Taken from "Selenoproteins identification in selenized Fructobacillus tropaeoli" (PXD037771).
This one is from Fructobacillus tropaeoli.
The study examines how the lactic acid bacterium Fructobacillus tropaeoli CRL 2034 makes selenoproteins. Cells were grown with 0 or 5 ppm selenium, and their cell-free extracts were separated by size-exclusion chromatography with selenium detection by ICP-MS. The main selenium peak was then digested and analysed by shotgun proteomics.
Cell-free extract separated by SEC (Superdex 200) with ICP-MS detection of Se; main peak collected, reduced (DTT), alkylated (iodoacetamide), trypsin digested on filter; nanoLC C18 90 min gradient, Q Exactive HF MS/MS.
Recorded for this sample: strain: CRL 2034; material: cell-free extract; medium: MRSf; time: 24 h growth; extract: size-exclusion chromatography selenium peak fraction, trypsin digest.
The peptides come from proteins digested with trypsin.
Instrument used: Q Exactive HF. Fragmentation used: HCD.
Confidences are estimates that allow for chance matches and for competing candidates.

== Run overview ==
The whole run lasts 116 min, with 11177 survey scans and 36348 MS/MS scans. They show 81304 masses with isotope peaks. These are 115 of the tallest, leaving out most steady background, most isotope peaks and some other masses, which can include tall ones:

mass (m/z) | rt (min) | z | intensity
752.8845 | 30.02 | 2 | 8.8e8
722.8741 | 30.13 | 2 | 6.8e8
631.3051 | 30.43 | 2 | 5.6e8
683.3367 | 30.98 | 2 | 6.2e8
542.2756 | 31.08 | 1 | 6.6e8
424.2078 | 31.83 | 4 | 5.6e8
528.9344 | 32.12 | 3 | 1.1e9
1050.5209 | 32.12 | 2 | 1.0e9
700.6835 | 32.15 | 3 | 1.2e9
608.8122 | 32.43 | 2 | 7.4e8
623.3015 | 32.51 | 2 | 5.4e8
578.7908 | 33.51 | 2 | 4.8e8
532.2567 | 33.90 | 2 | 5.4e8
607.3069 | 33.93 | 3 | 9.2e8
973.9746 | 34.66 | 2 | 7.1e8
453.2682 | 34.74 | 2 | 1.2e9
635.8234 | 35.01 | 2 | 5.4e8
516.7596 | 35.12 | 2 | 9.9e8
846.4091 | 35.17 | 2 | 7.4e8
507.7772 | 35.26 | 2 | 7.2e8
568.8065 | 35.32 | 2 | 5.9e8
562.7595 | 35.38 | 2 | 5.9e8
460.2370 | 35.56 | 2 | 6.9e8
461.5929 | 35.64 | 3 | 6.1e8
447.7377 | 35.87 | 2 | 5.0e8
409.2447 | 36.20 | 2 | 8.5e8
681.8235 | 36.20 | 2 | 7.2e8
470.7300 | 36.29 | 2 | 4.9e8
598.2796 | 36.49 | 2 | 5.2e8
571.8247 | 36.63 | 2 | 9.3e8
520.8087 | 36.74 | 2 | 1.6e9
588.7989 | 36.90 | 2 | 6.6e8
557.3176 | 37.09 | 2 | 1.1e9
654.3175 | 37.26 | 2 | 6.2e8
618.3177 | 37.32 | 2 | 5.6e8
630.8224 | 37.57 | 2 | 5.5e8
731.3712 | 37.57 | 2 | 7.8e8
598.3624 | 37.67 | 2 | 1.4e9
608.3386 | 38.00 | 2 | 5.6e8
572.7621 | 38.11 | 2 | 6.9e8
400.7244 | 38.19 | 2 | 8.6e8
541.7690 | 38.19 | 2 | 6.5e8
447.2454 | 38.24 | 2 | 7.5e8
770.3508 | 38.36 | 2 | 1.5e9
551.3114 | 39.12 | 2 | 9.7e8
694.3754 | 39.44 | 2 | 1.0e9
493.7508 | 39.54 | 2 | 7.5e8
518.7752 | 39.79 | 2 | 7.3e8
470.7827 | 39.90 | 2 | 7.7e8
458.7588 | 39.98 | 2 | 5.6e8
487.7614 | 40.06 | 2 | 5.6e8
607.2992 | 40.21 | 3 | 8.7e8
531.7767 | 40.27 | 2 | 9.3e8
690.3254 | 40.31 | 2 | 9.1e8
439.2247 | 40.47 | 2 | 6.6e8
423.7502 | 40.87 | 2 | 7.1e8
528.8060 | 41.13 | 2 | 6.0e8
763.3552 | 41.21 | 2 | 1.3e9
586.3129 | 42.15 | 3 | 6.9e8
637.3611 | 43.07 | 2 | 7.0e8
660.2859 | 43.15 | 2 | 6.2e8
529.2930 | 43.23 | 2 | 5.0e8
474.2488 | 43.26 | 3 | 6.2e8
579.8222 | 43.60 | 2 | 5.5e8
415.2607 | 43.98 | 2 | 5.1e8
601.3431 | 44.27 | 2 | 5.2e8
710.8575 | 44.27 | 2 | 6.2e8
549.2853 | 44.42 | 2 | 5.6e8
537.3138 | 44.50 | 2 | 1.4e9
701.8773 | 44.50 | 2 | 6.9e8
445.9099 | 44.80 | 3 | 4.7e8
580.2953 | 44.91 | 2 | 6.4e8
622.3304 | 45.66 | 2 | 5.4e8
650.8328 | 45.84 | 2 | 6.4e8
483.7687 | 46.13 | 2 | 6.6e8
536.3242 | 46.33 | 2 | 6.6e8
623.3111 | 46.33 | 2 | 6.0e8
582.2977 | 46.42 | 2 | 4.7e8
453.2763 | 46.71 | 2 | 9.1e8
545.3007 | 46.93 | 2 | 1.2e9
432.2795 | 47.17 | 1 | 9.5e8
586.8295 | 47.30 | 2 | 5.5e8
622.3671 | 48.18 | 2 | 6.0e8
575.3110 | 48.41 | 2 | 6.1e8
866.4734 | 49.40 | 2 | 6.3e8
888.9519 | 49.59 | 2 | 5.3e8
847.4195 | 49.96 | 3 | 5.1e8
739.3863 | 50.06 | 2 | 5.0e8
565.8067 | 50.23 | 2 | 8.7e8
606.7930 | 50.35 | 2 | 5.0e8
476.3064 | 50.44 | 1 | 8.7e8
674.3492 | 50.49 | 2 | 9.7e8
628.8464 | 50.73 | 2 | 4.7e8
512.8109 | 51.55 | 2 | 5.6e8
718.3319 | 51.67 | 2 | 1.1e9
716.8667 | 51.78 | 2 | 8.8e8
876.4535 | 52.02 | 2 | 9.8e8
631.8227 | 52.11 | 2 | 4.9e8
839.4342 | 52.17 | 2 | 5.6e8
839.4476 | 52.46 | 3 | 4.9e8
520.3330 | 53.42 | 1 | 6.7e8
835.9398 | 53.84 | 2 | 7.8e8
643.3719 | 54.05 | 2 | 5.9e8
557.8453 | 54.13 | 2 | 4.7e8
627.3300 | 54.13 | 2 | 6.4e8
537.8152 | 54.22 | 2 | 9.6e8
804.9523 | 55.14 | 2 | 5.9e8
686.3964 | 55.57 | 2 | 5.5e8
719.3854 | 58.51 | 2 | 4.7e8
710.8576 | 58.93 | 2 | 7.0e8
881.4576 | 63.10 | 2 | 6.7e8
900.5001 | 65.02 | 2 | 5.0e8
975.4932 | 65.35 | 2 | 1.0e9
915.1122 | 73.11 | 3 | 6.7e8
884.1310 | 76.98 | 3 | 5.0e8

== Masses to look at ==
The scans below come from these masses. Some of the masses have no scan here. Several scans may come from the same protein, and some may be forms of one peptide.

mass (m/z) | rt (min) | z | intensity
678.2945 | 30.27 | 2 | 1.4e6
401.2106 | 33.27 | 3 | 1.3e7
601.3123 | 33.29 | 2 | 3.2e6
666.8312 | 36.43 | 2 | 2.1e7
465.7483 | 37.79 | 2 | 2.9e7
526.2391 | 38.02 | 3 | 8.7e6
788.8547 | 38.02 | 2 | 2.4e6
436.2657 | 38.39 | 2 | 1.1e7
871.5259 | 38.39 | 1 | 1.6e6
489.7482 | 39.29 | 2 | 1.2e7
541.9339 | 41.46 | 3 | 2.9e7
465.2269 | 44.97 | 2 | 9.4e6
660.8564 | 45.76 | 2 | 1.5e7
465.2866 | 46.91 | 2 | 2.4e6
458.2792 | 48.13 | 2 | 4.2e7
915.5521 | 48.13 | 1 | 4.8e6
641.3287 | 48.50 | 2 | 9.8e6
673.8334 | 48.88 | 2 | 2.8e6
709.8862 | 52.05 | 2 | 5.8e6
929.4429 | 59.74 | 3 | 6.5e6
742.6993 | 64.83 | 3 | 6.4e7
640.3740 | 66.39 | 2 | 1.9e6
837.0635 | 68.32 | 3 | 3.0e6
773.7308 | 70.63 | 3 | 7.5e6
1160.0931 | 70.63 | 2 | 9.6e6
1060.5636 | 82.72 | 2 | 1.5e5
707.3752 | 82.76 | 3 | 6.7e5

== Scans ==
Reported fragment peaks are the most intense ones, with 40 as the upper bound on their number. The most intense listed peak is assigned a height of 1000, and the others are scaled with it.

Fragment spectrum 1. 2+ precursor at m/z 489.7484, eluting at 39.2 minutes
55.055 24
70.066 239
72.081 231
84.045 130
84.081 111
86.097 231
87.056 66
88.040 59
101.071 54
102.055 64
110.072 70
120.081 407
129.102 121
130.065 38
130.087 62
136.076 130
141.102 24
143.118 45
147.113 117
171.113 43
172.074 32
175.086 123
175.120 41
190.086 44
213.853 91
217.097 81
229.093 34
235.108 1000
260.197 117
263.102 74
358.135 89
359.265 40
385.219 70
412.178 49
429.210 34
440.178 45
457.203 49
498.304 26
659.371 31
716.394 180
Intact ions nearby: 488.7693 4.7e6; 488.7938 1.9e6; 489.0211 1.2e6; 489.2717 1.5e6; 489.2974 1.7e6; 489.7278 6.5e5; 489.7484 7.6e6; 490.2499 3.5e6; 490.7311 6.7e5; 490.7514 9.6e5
Rank 1: DFGGNEVLK
Reliability: 0.99
Protein: ATPase component (GlnQ) (R53137_KAKDMLNK_01481, A0ABM9N138)
Fragment ions: 147.113 y1 +K, 260.197 y2 +L, 359.265 y3 +V, 659.371 y6 +GNE, 716.394 y7 +G, 263.102 b2 +DF, 129.102 y1-H2O, 130.087 y1-NH3, 88.040 a1, 235.108 a2, 229.093 internal-GGN, 358.135 internal-GGNE, 72.081 immonium V, 84.045 immonium E-H2O, 84.081 immonium K-NH3, 86.097 immonium L/I, 87.056 immonium N, 102.055 immonium E, 120.081 immonium F

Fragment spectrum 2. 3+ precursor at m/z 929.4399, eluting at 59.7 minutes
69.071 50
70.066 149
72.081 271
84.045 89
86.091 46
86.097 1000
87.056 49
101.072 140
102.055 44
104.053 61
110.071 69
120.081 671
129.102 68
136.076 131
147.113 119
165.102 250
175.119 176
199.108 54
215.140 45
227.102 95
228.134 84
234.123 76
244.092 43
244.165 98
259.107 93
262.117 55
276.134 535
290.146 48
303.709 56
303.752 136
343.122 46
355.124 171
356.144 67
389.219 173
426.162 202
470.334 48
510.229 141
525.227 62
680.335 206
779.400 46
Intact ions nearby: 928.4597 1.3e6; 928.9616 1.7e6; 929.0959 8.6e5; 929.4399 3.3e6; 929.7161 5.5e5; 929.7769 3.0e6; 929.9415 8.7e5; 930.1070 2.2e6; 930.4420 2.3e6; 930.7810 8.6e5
Rank 1: FQIVTQHEDYEINFQDVGLGYDR
Reliability: 0.90
Protein: a variant or close relative of 4-oxalocrotonate tautomerase family (PptA) (R53137_KAKDMLNK_00064, A0ABN9YL22)
Fragment ions: 175.119 y1 +R, 290.146 y2 +D, 510.229 y4 +GY, 680.335 y6 +GL, 779.400 y7 +V, 276.134 b2 +FQ, 389.219 b3 +I, 259.107 b2-NH3, 228.134 internal-IN, 234.123 internal-NF-CO, 244.092 internal-QD, 262.117 internal-NF, 72.081 immonium V, 84.045 immonium E-H2O, 86.097 immonium L/I, 87.056 immonium N, 101.072 immonium Q, 102.055 immonium E, 110.071 immonium H, 120.081 immonium F, 136.076 immonium Y

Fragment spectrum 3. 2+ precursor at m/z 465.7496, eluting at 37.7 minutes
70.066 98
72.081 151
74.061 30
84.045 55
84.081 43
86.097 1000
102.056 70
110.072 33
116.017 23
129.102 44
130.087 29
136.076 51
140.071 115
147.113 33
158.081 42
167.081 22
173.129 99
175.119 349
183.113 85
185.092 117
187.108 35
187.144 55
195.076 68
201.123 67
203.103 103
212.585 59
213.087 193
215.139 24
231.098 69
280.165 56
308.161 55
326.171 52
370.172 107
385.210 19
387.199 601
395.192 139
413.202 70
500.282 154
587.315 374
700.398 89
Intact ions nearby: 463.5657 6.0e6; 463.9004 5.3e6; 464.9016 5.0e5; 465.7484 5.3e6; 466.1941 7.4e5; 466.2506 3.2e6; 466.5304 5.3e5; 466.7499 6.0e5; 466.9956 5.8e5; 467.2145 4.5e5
Rank 1: ETLSLPDR
Reliability: 0.99
Protein: 4-oxalocrotonate tautomerase family (PptA) (R53137_KAKDMLNK_00064, A0ABN9YL22)
Fragment ions: 175.119 y1 +R, 387.199 y3 +PD, 500.282 y4 +L, 587.315 y5 +S, 700.398 y6 +L, 231.098 b2 +ET, 370.172 y3-NH3, 213.087 b2-H2O, 326.171 b3-H2O, 413.202 b4-H2O, 102.056 a1, 203.103 a2, 173.129 internal-LS-CO, 183.113 internal-LS-H2O, 187.144 internal-TL-CO, 201.123 internal-LS, 215.139 internal-TL, 70.066 immonium P, 74.061 immonium T, 84.045 immonium E-H2O, 86.097 immonium L/I

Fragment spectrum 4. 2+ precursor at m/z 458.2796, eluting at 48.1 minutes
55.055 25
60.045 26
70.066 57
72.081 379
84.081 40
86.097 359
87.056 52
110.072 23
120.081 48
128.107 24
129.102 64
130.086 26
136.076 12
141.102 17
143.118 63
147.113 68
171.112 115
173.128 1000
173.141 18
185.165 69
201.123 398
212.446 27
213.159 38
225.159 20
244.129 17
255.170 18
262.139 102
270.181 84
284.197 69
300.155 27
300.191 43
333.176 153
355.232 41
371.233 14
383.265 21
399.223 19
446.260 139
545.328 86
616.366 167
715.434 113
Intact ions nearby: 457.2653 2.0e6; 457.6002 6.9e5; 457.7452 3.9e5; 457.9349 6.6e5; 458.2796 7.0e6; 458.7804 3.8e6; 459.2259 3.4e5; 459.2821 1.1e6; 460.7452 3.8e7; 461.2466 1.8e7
Rank 1: SLVAVLADK
Reliability: 0.99
Protein: 4-oxalocrotonate tautomerase family (PptA) (R53137_KAKDMLNK_00064, A0ABN9YL22)
Fragment ions: 147.113 y1 +K, 262.139 y2 +D, 333.176 y3 +A, 446.260 y4 +L, 545.328 y5 +V, 616.366 y6 +A, 715.434 y7 +V, 201.123 b2 +SL, 300.191 b3 +V, 371.233 b4 +A, 129.102 y1-H2O, 130.086 y1-NH3, 244.129 y2-H2O, 60.045 a1, 173.128 a2, 143.118 internal-VA-CO, 171.112 internal-VA, 185.165 internal-LV-CO, 213.159 internal-LV, 270.181 internal-VAV, 284.197 internal-LVA, 300.155 internal-LAD, 355.232 internal-AVLA, 383.265 internal-LVAV, 399.223 internal-VLAD, 72.081 immonium V, 84.081 immonium K-NH3, 86.097 immonium L/I

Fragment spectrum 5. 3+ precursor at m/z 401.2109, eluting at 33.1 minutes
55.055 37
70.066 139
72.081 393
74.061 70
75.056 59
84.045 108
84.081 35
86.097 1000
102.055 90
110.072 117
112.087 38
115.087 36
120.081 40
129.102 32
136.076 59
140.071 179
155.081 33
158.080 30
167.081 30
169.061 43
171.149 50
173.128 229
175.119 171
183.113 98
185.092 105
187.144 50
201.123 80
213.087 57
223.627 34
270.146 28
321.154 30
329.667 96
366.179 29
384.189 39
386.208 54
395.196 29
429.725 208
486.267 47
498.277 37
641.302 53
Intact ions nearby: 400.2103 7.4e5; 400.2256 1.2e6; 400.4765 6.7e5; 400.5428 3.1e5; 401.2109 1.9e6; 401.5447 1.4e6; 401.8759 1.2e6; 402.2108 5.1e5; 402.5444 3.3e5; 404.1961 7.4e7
Rank 1: ETLSLPDRDR
Reliability: 0.99
Protein: 4-oxalocrotonate tautomerase family (PptA) (R53137_KAKDMLNK_00064, A0ABN9YL22)
Fragment ions: 175.119 y1 +R, 223.627 y3^2+ +RD, 329.667 y5^2+ +PD, 386.208 y6^2+ +L, 429.725 y7^2+ +S, 486.267 y8^2+ +L, 641.302 y5-NH3, 321.154 y5-NH3^2+, 213.087 b2-H2O, 102.055 a1, 173.128 internal-LS-CO, 183.113 internal-LS-H2O, 201.123 internal-LS, 70.066 immonium P, 74.061 immonium T, 84.045 immonium E-H2O, 86.097 immonium L/I, 112.087 immonium R-NH3

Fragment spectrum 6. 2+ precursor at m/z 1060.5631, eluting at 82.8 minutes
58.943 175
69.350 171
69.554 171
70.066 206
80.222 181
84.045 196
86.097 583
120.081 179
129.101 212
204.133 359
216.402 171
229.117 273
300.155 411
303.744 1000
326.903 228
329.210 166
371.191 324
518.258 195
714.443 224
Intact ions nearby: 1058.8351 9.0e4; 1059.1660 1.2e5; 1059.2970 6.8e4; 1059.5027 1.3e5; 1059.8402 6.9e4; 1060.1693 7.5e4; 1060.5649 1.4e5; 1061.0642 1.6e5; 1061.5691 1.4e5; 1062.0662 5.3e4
Rank 1: DLAAFIEEESTVTVAQVIGK
Reliability: 0.90
Protein: RNA-binding protein YhbY (YhbY) (FTRO_0060280, A0A3F3H4B9)
Fragment ions: 204.133 y2 +GK, 714.443 y7, 229.117 b2 +DL, 300.155 b3 +A, 371.191 b4 +A, 518.258 b5 +F, 129.101 y1-H2O, 84.045 immonium E-H2O, 86.097 immonium L/I, 120.081 immonium F

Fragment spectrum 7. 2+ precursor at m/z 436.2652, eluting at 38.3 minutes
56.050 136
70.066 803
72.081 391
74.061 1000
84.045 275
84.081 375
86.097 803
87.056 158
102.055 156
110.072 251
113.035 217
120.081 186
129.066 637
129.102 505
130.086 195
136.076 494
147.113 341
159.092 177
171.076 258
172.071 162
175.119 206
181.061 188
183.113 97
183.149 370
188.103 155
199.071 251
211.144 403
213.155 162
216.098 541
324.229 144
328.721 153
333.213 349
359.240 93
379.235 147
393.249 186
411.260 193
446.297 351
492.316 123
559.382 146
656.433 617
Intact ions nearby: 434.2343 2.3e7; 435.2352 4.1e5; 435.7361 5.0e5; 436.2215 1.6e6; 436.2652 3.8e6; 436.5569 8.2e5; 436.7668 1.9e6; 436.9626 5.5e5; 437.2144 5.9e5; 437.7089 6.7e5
Rank 1: TNPLISVK
Reliability: 0.99
Protein: ATPase component (GlnQ) (R53137_KAKDMLNK_01481, A0ABM9N138)
Fragment ions: 147.113 y1 +K, 333.213 y3 +SV, 446.297 y4 +I, 559.382 y5 +L, 656.433 y6 +P, 328.721 y6^2+, 216.098 b2 +TN, 129.102 y1-H2O, 130.086 y1-NH3, 199.071 b2-NH3, 74.061 a1, 188.103 a2, 183.149 internal-PL-CO, 211.144 internal-PL, 324.229 internal-PLI, 411.260 internal-PLIS, 70.066 immonium P, 72.081 immonium V, 84.081 immonium K-NH3, 86.097 immonium L/I, 87.056 immonium N

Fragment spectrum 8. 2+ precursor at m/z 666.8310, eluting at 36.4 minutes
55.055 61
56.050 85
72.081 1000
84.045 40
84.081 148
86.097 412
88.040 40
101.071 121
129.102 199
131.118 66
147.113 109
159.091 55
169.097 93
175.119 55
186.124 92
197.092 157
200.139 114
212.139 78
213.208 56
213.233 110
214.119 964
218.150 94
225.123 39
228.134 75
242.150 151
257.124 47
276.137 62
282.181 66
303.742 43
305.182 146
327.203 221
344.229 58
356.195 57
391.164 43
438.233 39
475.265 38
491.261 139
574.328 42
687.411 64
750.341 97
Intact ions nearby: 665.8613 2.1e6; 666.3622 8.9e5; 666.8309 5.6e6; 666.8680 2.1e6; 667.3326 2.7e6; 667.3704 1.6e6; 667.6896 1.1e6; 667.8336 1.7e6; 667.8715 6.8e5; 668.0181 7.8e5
Rank 1: VNLQQGSDWSAK
Reliability: 0.99
Protein: RNA-binding protein YhbY (YhbY) (FTRO_0060280, A0A3F3H4B9)
Fragment ions: 147.113 y1 +K, 218.150 y2 +A, 305.182 y3 +S, 491.261 y4 +W, 750.341 y7 +GSD, 214.119 b2 +VN, 327.203 b3 +L, 129.102 y1-H2O, 200.139 y2-H2O, 197.092 b2-NH3, 438.233 b4-NH3, 186.124 a2, 228.134 internal-NL, 242.150 internal-LQ, 257.124 internal-QQ, 356.195 internal-NLQ, 72.081 immonium V, 84.045 immonium Q-NH3, 84.081 immonium K-NH3, 86.097 immonium L/I, 88.040 immonium D, 101.071 immonium Q, 159.091 immonium W

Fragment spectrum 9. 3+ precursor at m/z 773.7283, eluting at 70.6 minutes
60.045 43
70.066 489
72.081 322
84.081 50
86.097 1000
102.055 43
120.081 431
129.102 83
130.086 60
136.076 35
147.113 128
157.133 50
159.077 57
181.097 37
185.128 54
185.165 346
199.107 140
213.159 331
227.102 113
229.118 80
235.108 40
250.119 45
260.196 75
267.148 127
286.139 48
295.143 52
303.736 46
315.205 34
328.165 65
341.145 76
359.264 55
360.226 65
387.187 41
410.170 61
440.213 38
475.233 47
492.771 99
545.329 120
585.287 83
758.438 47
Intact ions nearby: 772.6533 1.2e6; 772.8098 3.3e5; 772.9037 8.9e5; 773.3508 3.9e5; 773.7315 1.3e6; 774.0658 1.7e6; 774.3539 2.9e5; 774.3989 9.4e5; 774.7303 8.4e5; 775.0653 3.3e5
Rank 1: VLFFDEPTSALDPENVGEVLK
Reliability: 0.90
Protein: ATPase component (GlnQ) (R53137_KAKDMLNK_01481, A0ABM9N138)
Fragment ions: 147.113 y1 +K, 260.196 y2 +L, 359.264 y3 +V, 545.329 y5 +GE, 758.438 y7 +NV, 492.771 y9^2+ +PE, 213.159 b2 +VL, 360.226 b3 +F, 129.102 y1-H2O, 130.086 y1-NH3, 185.165 a2, 157.133 internal-AL-CO, 159.077 internal-SA, 181.097 internal-PT-H2O, 185.128 internal-AL, 199.107 internal-PT, 227.102 internal-EP, 229.118 internal-LD, 267.148 internal-FF-CO, 286.139 internal-PTS, 295.143 internal-FF, 341.145 internal-PEN, 387.187 internal-SALD, 410.170 internal-FFD, 440.213 internal-PENV, 585.287 internal-PTSALD, 60.045 immonium S, 70.066 immonium P, 72.081 immonium V, 84.081 immonium K-NH3, 86.097 immonium L/I, 102.055 immonium E, 120.081 immonium F

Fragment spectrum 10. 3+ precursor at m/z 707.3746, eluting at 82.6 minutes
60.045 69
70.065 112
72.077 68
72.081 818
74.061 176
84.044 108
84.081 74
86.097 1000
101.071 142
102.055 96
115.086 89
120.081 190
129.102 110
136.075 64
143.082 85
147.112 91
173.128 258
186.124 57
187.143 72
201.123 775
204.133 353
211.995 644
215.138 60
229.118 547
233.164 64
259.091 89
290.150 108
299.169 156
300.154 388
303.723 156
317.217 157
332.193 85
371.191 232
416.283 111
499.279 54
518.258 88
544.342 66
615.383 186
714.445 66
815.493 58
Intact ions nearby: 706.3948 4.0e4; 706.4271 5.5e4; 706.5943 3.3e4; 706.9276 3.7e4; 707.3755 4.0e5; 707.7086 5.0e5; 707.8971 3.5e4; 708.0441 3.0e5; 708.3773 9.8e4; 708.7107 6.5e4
The same neutral mass as scan 6, at another charge and at about the same time. The peaks in common include that scan's b2, b3, b4, b5, y2 and y7.
Rank 1: DLAAFIEEESTVTVAQVIGK
Reliability: 0.99
Protein: RNA-binding protein YhbY (YhbY) (FTRO_0060280, A0A3F3H4B9)
Fragment ions: 147.112 y1 +K, 74.061 y1^2+, 204.133 y2 +G, 317.217 y3 +I, 416.283 y4 +V, 544.342 y5 +Q, 615.383 y6 +A, 714.445 y7 +V, 815.493 y8 +T, 229.118 b2 +DL, 300.154 b3 +A, 371.191 b4 +A, 518.258 b5 +F, 129.102 y1-H2O, 186.124 y2-H2O, 201.123 a2, 115.086 internal-AA-CO, 143.082 internal-AA, 259.091 internal-EE, 290.150 internal-AAF, 299.169 internal-VAQ, 332.193 internal-AFI, 60.045 immonium S, 72.081 immonium V, 84.044 immonium E-H2O, 84.081 immonium K-NH3, 86.097 immonium L/I, 101.071 immonium Q, 102.055 immonium E, 120.081 immonium F

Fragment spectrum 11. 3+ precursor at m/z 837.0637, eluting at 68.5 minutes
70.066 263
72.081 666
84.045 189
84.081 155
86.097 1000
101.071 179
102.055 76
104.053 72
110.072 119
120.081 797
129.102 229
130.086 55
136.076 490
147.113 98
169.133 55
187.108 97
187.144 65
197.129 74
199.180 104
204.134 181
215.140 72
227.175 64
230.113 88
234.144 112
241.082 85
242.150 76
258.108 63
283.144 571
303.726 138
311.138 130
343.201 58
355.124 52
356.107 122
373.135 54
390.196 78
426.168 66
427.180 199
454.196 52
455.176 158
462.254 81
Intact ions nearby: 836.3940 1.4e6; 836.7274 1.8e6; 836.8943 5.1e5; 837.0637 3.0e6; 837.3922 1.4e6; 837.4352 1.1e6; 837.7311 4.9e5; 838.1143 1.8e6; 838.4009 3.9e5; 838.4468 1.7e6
Rank 1: QEDVIISFISNHAEDWSFGEGK picked at isotope +1
Reliability: 0.60
Runners-up: another sequence or form, 0.40
Protein: 4-oxalocrotonate tautomerase family (PptA) (R53137_KAKDMLNK_00064, A0ABN9YL22), if the peptide is right
Fragment ions: 147.113 y1 +K, 204.134 y2 +G, 390.196 y4 +GE, 258.108 b2 +QE, 373.135 b3 +D, 129.102 y1-H2O, 130.086 y1-NH3, 187.108 y2-NH3, 241.082 b2-NH3, 355.124 b3-H2O, 356.107 b3-NH3, 454.196 b4-H2O, 455.176 b4-NH3, 101.071 a1, 230.113 a2, 199.180 internal-II-CO, 227.175 internal-II, 72.081 immonium V, 84.045 immonium E-H2O, 84.081 immonium K-NH3, 86.097 immonium L/I, 102.055 immonium E, 110.072 immonium H, 120.081 immonium F

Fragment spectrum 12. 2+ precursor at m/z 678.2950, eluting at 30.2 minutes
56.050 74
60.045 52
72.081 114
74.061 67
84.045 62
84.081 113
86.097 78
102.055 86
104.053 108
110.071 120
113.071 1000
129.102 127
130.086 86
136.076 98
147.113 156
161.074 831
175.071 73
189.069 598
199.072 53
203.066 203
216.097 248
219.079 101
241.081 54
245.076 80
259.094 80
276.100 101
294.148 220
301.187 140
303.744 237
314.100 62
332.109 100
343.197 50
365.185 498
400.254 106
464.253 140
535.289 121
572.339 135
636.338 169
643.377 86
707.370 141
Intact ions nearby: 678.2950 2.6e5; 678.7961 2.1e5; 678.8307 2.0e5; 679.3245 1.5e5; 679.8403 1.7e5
Rank 1: GMSDEEATAVAM(+15.99)K
Reliability: 0.99
Protein: ATPase component (GlnQ) (R53137_KAKDMLNK_01481, A0ABM9N138)
Fragment ions: 147.113 y1 +K, 294.148 y2 +M(+15.99), 365.185 y3 +A, 464.253 y4 +V, 535.289 y5 +A, 636.338 y6 +T, 707.370 y7 +A, 189.069 b2 +GM, 276.100 b3 +S, 129.102 y1-H2O, 130.086 y1-NH3, 301.187 y3-CH4SO, 400.254 y4-CH4SO, 572.339 y6-CH4SO, 643.377 y7-CH4SO, 161.074 a2, 175.071 internal-SD-CO, 203.066 internal-SD, 219.079 internal-MS, 241.081 internal-EE-H2O, 245.076 internal-DE, 259.094 internal-EE, 314.100 internal-SDE-H2O, 332.109 internal-SDE, 343.197 internal-ATAV, 60.045 immonium S, 72.081 immonium V, 74.061 immonium T, 84.045 immonium E-H2O, 84.081 immonium K-NH3, 102.055 immonium E, 104.053 immonium M

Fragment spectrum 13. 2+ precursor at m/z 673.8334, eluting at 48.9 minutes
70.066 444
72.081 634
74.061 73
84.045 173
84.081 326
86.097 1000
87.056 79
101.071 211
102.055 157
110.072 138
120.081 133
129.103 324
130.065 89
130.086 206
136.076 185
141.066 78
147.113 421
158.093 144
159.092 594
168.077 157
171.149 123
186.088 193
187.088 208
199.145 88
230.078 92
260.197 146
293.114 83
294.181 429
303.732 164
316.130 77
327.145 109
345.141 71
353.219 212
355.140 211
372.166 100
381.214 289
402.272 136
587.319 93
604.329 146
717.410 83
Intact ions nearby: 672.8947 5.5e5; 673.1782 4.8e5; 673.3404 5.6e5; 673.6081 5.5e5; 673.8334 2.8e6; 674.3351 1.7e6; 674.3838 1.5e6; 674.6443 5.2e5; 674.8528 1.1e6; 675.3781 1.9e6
Rank 1: QGWEELSDAAIK
Reliability: 0.99
Protein: Uracil-DNA glycosylase (ung, A0A3F3GWS9)
Fragment ions: 147.113 y1 +K, 260.197 y2 +I, 402.272 y4 +AA, 604.329 y6 +SD, 717.410 y7 +L, 186.088 b2 +QG, 372.166 b3 +W, 129.103 y1-H2O, 130.086 y1-NH3, 168.077 b2-H2O, 355.140 b3-NH3, 101.071 a1, 158.093 a2, 316.130 internal-WE, 345.141 internal-SDAA, 84.045 immonium E-H2O, 84.081 immonium K-NH3, 86.097 immonium L/I, 102.055 immonium E, 159.092 immonium W

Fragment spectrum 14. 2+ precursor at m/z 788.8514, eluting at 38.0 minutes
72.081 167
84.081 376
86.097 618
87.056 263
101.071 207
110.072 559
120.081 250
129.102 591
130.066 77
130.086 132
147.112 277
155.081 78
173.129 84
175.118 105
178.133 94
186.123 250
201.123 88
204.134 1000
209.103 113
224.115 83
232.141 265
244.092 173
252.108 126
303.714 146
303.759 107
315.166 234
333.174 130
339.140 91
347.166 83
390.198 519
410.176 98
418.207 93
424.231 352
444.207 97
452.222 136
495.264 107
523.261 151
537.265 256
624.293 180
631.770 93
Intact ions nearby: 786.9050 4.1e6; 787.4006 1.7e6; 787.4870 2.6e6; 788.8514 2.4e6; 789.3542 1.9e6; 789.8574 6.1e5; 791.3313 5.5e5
Rank 1: ISNHAEDWSFGEGK
Reliability: 0.99
Protein: 4-oxalocrotonate tautomerase family (PptA) (R53137_KAKDMLNK_00064, A0ABN9YL22)
Fragment ions: 147.112 y1 +K, 204.134 y2 +G, 333.174 y3 +E, 390.198 y4 +G, 537.265 y5 +F, 624.293 y6 +S, 631.770 y11^2+, 201.123 b2 +IS, 315.166 b3 +N, 452.222 b4 +H, 523.261 b5 +A, 129.102 y1-H2O, 130.086 y1-NH3, 186.123 y2-H2O, 173.129 a2, 424.231 a4, 495.264 a5, 209.103 internal-HA, 224.115 internal-NH-CO, 244.092 internal-GEG, 252.108 internal-NH, 339.140 internal-SNH, 410.176 internal-SNHA, 84.081 immonium K-NH3, 86.097 immonium L/I, 87.056 immonium N, 110.072 immonium H, 120.081 immonium F

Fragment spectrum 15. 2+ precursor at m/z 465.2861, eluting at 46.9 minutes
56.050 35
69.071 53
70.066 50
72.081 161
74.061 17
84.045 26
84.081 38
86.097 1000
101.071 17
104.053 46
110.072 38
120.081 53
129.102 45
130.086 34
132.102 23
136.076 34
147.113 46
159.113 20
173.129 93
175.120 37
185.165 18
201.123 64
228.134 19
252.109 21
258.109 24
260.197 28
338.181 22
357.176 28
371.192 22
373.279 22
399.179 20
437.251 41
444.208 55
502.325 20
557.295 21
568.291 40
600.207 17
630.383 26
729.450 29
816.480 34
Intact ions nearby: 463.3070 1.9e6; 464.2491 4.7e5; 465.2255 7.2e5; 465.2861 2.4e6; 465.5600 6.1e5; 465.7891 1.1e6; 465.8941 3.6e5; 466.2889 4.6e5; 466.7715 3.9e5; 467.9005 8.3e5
Rank 1: ISVQEIIK
Reliability: 0.99
Protein: AcrR family (FTRO_0060710, A0A3F3H215)
Fragment ions: 147.113 y1 +K, 260.197 y2 +I, 373.279 y3 +I, 502.325 y4 +E, 630.383 y5 +Q, 729.450 y6 +V, 816.480 y7 +S, 201.123 b2 +IS, 557.295 b5 +VQE, 129.102 y1-H2O, 130.086 y1-NH3, 173.129 a2, 228.134 internal-VQ, 258.109 internal-QE, 357.176 internal-VQE, 371.192 internal-QEI, 444.208 internal-SVQE, 72.081 immonium V, 84.045 immonium E-H2O, 84.081 immonium K-NH3, 86.097 immonium L/I, 101.071 immonium Q

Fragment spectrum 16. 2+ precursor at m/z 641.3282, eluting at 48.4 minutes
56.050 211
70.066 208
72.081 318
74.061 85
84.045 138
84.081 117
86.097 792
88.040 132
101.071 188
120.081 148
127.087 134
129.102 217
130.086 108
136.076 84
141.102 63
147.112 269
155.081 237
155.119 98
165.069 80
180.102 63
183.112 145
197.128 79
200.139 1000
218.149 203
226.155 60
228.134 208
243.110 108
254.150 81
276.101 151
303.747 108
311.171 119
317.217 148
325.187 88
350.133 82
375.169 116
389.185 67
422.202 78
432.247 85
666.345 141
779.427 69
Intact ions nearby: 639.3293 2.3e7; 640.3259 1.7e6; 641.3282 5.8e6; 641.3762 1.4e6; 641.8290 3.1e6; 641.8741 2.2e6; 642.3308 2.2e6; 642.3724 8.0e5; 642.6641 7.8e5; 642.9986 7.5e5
Rank 1: NIM(+15.99)QLSFDVAK
Reliability: 0.99
Protein: 4-oxalocrotonate tautomerase family (PptA) (R53137_KAKDMLNK_00064, A0ABN9YL22)
Fragment ions: 147.112 y1 +K, 218.149 y2 +A, 317.217 y3 +V, 432.247 y4 +D, 666.345 y6 +SF, 779.427 y7 +L, 228.134 b2 +NI, 375.169 b3 +M(+15.99), 129.102 y1-H2O, 130.086 y1-NH3, 311.171 b3-CH4SO, 200.139 a2, 276.101 internal-M(+15.99)Q, 350.133 internal-SFD, 389.185 internal-IM(+15.99)Q, 72.081 immonium V, 84.045 immonium Q-NH3, 84.081 immonium K-NH3, 86.097 immonium L/I, 88.040 immonium D, 101.071 immonium Q, 120.081 immonium F

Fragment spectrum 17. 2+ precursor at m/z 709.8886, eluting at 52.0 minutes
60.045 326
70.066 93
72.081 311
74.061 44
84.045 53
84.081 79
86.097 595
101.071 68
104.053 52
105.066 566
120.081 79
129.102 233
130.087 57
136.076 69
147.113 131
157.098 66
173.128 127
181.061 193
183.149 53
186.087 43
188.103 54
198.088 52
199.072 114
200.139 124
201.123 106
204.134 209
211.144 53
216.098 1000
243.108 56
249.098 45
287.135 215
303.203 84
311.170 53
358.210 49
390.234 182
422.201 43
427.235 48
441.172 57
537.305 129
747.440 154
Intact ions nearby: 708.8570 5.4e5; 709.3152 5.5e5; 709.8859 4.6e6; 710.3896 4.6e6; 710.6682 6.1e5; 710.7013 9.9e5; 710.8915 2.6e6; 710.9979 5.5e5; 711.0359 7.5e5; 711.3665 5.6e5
Rank 1: SQANGLTPIFSVGK
Reliability: 0.99
Protein: RNA-binding protein YhbY (YhbY) (FTRO_0060280, A0A3F3H4B9)
Fragment ions: 147.113 y1 +K, 204.134 y2 +G, 303.203 y3 +V, 390.234 y4 +S, 537.305 y5 +F, 747.440 y7 +PI, 216.098 b2 +SQ, 287.135 b3 +A, 129.102 y1-H2O, 130.087 y1-NH3, 198.088 b2-H2O, 199.072 b2-NH3, 441.172 b5-NH3, 60.045 a1, 188.103 a2, 157.098 internal-VG, 183.149 internal-PI-CO, 186.087 internal-AN, 211.144 internal-PI, 243.108 internal-ANG, 358.210 internal-PIF, 70.066 immonium P, 72.081 immonium V, 74.061 immonium T, 84.045 immonium Q-NH3, 84.081 immonium K-NH3, 86.097 immonium L/I, 101.071 immonium Q, 120.081 immonium F

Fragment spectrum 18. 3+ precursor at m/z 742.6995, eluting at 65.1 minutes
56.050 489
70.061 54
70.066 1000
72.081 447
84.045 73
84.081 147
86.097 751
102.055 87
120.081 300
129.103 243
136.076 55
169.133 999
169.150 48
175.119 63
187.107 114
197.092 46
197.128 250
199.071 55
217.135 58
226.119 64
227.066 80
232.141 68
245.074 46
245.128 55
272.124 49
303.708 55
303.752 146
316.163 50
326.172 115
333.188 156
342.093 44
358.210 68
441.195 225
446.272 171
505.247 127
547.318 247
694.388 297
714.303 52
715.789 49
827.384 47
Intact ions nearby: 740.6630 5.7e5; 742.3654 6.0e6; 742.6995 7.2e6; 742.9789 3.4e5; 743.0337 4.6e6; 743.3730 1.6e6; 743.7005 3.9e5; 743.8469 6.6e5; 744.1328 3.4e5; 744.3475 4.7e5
Rank 1: not identified

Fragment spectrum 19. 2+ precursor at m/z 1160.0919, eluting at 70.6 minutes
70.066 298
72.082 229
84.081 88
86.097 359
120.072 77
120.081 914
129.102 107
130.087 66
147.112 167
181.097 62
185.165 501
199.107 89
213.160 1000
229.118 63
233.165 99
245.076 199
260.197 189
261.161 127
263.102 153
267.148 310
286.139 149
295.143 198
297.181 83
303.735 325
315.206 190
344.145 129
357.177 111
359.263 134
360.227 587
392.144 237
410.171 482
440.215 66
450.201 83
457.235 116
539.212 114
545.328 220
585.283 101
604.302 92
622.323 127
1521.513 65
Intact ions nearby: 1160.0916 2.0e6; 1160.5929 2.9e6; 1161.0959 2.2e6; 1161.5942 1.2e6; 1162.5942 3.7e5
Same neutral mass as scan 9, in a different charge state and at about the same time. Recurring here: scan 9's b2, b3, y1, y2, y3 and y5.
Rank 1: VLFFDEPTSALDPENVGEVLK
Reliability: 0.90
Protein: ATPase component (GlnQ) (R53137_KAKDMLNK_01481, A0ABM9N138)
Fragment ions: 147.112 y1 +K, 260.197 y2 +L, 359.263 y3 +V, 545.328 y5 +GE, 213.160 b2 +VL, 360.227 b3 +F, 622.323 b5 +FD, 129.102 y1-H2O, 130.087 y1-NH3, 185.165 a2, 181.097 internal-PT-H2O, 199.107 internal-PT, 229.118 internal-LD, 233.165 internal-LF-CO, 245.076 internal-DE, 261.161 internal-LF, 263.102 internal-FD, 267.148 internal-FF-CO, 286.139 internal-PTS, 295.143 internal-FF, 357.177 internal-PTSA, 392.144 internal-FDE, 410.171 internal-FFD, 440.215 internal-PENV, 539.212 internal-FFDE, 585.283 internal-PTSALD, 70.066 immonium P, 72.082 immonium V, 84.081 immonium K-NH3, 86.097 immonium L/I, 120.081 immonium F

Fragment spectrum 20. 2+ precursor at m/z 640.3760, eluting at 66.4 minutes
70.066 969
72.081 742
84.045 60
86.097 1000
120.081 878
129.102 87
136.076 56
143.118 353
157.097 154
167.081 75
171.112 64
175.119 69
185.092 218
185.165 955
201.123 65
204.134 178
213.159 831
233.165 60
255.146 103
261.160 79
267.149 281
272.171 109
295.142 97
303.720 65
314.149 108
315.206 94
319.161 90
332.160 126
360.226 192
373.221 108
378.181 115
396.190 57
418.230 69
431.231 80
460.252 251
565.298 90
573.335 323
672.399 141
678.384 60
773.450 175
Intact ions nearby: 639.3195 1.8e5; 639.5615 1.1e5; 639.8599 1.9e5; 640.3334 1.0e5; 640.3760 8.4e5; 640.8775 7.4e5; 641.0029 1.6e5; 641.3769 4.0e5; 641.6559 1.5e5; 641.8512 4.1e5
Rank 1: VLFFTVLSTPR
Reliability: 0.99
Protein: 4-oxalocrotonate tautomerase family (PptA) (R53137_KAKDMLNK_00064, A0ABN9YL22)
Fragment ions: 175.119 y1 +R, 272.171 y2 +P, 373.221 y3 +T, 460.252 y4 +S, 573.335 y5 +L, 672.399 y6 +V, 773.450 y7 +T, 213.159 b2 +VL, 360.226 b3 +F, 255.146 y2-NH3, 185.165 a2, 201.123 internal-TV, 233.165 internal-LF-CO, 261.160 internal-LF, 267.149 internal-FF-CO, 295.142 internal-FF, 378.181 internal-FFT-H2O, 396.190 internal-FFT, 70.066 immonium P, 72.081 immonium V, 86.097 immonium L/I, 120.081 immonium F

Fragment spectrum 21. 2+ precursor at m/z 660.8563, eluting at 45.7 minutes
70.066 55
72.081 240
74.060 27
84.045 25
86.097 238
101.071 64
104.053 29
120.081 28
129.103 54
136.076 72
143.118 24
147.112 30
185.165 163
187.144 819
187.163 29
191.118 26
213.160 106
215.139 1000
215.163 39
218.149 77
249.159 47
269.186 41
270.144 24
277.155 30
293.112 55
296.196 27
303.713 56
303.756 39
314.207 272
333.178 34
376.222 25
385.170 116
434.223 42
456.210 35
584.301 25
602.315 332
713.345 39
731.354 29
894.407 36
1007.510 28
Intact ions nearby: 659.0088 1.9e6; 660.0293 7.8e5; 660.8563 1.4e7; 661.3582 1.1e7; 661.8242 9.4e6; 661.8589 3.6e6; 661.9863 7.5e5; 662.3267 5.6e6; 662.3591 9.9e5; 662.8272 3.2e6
Rank 1: TLVLYEPATDAK
Reliability: 0.99
Protein: RNA-binding protein YhbY (YhbY) (FTRO_0060280, A0A3F3H4B9)
Fragment ions: 147.112 y1 +K, 218.149 y2 +A, 333.178 y3 +D, 434.223 y4 +T, 602.315 y6 +PA, 731.354 y7 +E, 894.407 y8 +Y, 1007.510 y9 +L, 215.139 b2 +TL, 314.207 b3 +V, 129.103 y1-H2O, 584.301 y6-H2O, 713.345 y7-H2O, 296.196 b3-H2O, 74.060 a1, 187.144 a2, 185.165 internal-LV-CO, 213.160 internal-LV, 249.159 internal-LY-CO, 270.144 internal-PAT, 277.155 internal-LY, 293.112 internal-YE, 376.222 internal-VLY, 385.170 internal-PATD, 456.210 internal-PATDA, 70.066 immonium P, 72.081 immonium V, 84.045 immonium E-H2O, 86.097 immonium L/I, 136.076 immonium Y

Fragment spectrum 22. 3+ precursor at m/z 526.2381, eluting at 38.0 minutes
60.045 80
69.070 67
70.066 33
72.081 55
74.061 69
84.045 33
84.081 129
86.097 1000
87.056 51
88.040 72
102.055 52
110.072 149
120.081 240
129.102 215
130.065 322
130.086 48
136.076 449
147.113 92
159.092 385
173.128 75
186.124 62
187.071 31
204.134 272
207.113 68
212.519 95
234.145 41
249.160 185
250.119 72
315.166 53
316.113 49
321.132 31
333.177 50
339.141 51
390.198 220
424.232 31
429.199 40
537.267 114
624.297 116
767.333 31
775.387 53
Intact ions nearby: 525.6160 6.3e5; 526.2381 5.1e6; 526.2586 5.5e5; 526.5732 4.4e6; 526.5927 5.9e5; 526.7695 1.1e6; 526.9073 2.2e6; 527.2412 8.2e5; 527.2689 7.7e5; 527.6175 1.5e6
The same neutral mass as scan 14, at another charge and at about the same time. The peaks in common include scan 14's b3, y1, y2, y3, y4, y5 and y6.
Rank 1: ISNHAEDWSFGEGK
Reliability: 0.99
Protein: 4-oxalocrotonate tautomerase family (PptA) (R53137_KAKDMLNK_00064, A0ABN9YL22)
Fragment ions: 147.113 y1 +K, 74.061 y1^2+, 204.134 y2 +G, 333.177 y3 +E, 390.198 y4 +G, 537.267 y5 +F, 624.297 y6 +S, 315.166 b3 +ISN, 767.333 b7, 129.102 y1-H2O, 130.086 y1-NH3, 186.124 y2-H2O, 173.128 a2, 187.071 internal-GE, 316.113 internal-AED, 321.132 internal-SNH-H2O, 339.141 internal-SNH, 60.045 immonium S, 84.045 immonium E-H2O, 84.081 immonium K-NH3, 86.097 immonium L/I, 87.056 immonium N, 88.040 immonium D, 102.055 immonium E, 110.072 immonium H, 120.081 immonium F, 159.092 immonium W

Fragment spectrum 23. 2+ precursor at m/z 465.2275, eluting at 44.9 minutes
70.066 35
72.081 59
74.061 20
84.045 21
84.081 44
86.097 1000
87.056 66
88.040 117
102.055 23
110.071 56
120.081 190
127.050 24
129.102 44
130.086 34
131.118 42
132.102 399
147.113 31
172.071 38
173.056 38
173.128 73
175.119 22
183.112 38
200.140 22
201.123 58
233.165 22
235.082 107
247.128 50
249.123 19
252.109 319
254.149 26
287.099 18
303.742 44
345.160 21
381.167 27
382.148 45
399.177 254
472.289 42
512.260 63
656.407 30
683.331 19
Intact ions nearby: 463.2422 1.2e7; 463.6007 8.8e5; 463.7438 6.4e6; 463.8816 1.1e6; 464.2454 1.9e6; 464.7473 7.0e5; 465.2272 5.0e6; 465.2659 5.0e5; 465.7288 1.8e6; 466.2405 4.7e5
Rank 1: NHFLNGDL
Reliability: 0.99
Protein: 4-oxalocrotonate tautomerase family (PptA) (R53137_KAKDMLNK_00064, A0ABN9YL22)
Fragment ions: 132.102 y1 +L, 247.128 y2 +D, 252.109 b2 +NH, 399.177 b3 +F, 512.260 b4 +L, 683.331 b6 +NG, 235.082 b2-NH3, 381.167 b3-H2O, 382.148 b3-NH3, 87.056 a1, 172.071 internal-NG, 173.056 internal-GD, 287.099 internal-NGD, 86.097 immonium L/I, 88.040 immonium D, 110.071 immonium H, 120.081 immonium F

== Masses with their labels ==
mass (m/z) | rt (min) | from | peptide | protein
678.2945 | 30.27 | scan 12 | GMSDEEATAVAM(+15.99)K | ATPase component (GlnQ) (A0ABM9N138)
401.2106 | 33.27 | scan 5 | ETLSLPDRDR | 4-oxalocrotonate tautomerase family (PptA) (A0ABN9YL22)
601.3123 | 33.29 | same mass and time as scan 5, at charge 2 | ETLSLPDRDR | 4-oxalocrotonate tautomerase family (PptA) (A0ABN9YL22)
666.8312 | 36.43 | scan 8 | VNLQQGSDWSAK | RNA-binding protein YhbY (YhbY) (A0A3F3H4B9)
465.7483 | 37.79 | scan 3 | ETLSLPDR | 4-oxalocrotonate tautomerase family (PptA) (A0ABN9YL22)
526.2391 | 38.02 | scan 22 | ISNHAEDWSFGEGK | 4-oxalocrotonate tautomerase family (PptA) (A0ABN9YL22)
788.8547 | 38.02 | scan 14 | ISNHAEDWSFGEGK | 4-oxalocrotonate tautomerase family (PptA) (A0ABN9YL22)
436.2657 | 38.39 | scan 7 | TNPLISVK | ATPase component (GlnQ) (A0ABM9N138)
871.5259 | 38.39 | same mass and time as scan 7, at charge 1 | TNPLISVK | ATPase component (GlnQ) (A0ABM9N138)
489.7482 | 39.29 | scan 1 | DFGGNEVLK | ATPase component (GlnQ) (A0ABM9N138)
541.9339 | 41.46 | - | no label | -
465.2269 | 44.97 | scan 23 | NHFLNGDL | 4-oxalocrotonate tautomerase family (PptA) (A0ABN9YL22)
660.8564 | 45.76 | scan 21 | TLVLYEPATDAK | RNA-binding protein YhbY (YhbY) (A0A3F3H4B9)
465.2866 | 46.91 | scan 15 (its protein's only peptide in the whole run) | ISVQEIIK | AcrR family (A0A3F3H215) (rests on one peptide)
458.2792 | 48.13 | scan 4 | SLVAVLADK | 4-oxalocrotonate tautomerase family (PptA) (A0ABN9YL22)
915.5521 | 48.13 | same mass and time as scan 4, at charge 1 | SLVAVLADK | 4-oxalocrotonate tautomerase family (PptA) (A0ABN9YL22)
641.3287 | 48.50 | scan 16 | NIM(+15.99)QLSFDVAK | 4-oxalocrotonate tautomerase family (PptA) (A0ABN9YL22)
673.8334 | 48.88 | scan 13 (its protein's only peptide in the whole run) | QGWEELSDAAIK | ung (rests on one peptide)
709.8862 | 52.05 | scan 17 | SQANGLTPIFSVGK | RNA-binding protein YhbY (YhbY) (A0A3F3H4B9)
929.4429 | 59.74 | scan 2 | FQIVTQHEDYEINFQDVGLGYDR | a variant or close relative of 4-oxalocrotonate tautomerase family (PptA) (A0ABN9YL22)
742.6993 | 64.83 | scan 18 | no label | -
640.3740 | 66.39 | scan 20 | VLFFTVLSTPR | 4-oxalocrotonate tautomerase family (PptA) (A0ABN9YL22)
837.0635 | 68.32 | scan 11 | QEDVIISFISNHAEDWSFGEGK picked at isotope +1 (uncertain) | 4-oxalocrotonate tautomerase family (PptA) (A0ABN9YL22), if the peptide is right
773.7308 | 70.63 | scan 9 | VLFFDEPTSALDPENVGEVLK | ATPase component (GlnQ) (A0ABM9N138)
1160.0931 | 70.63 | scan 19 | VLFFDEPTSALDPENVGEVLK | ATPase component (GlnQ) (A0ABM9N138)
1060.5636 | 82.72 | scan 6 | DLAAFIEEESTVTVAQVIGK | RNA-binding protein YhbY (YhbY) (A0A3F3H4B9)
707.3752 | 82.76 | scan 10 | DLAAFIEEESTVTVAQVIGK | RNA-binding protein YhbY (YhbY) (A0A3F3H4B9)

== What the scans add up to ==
- Scans 1, 7, 9, 12 and 19: 4 peptides of ATPase component (GlnQ) (R53137_KAKDMLNK_01481, A0ABM9N138). These scans cover residues 2-9, 14-22, 112-124 and 162-182 of its 247 residues.
- Scans 2, 3, 4, 5, 14, 16, 20, 22 and 23: 8 peptides of 4-oxalocrotonate tautomerase family (PptA) (R53137_KAKDMLNK_00064, A0ABN9YL22) or of its close relatives. Scan 11 may belong here too.
- Scans 6, 8, 10, 17 and 21: 4 peptides of RNA-binding protein YhbY (YhbY) (FTRO_0060280, A0A3F3H4B9). These scans cover residues 14-27 and 50-93 of its 105 residues.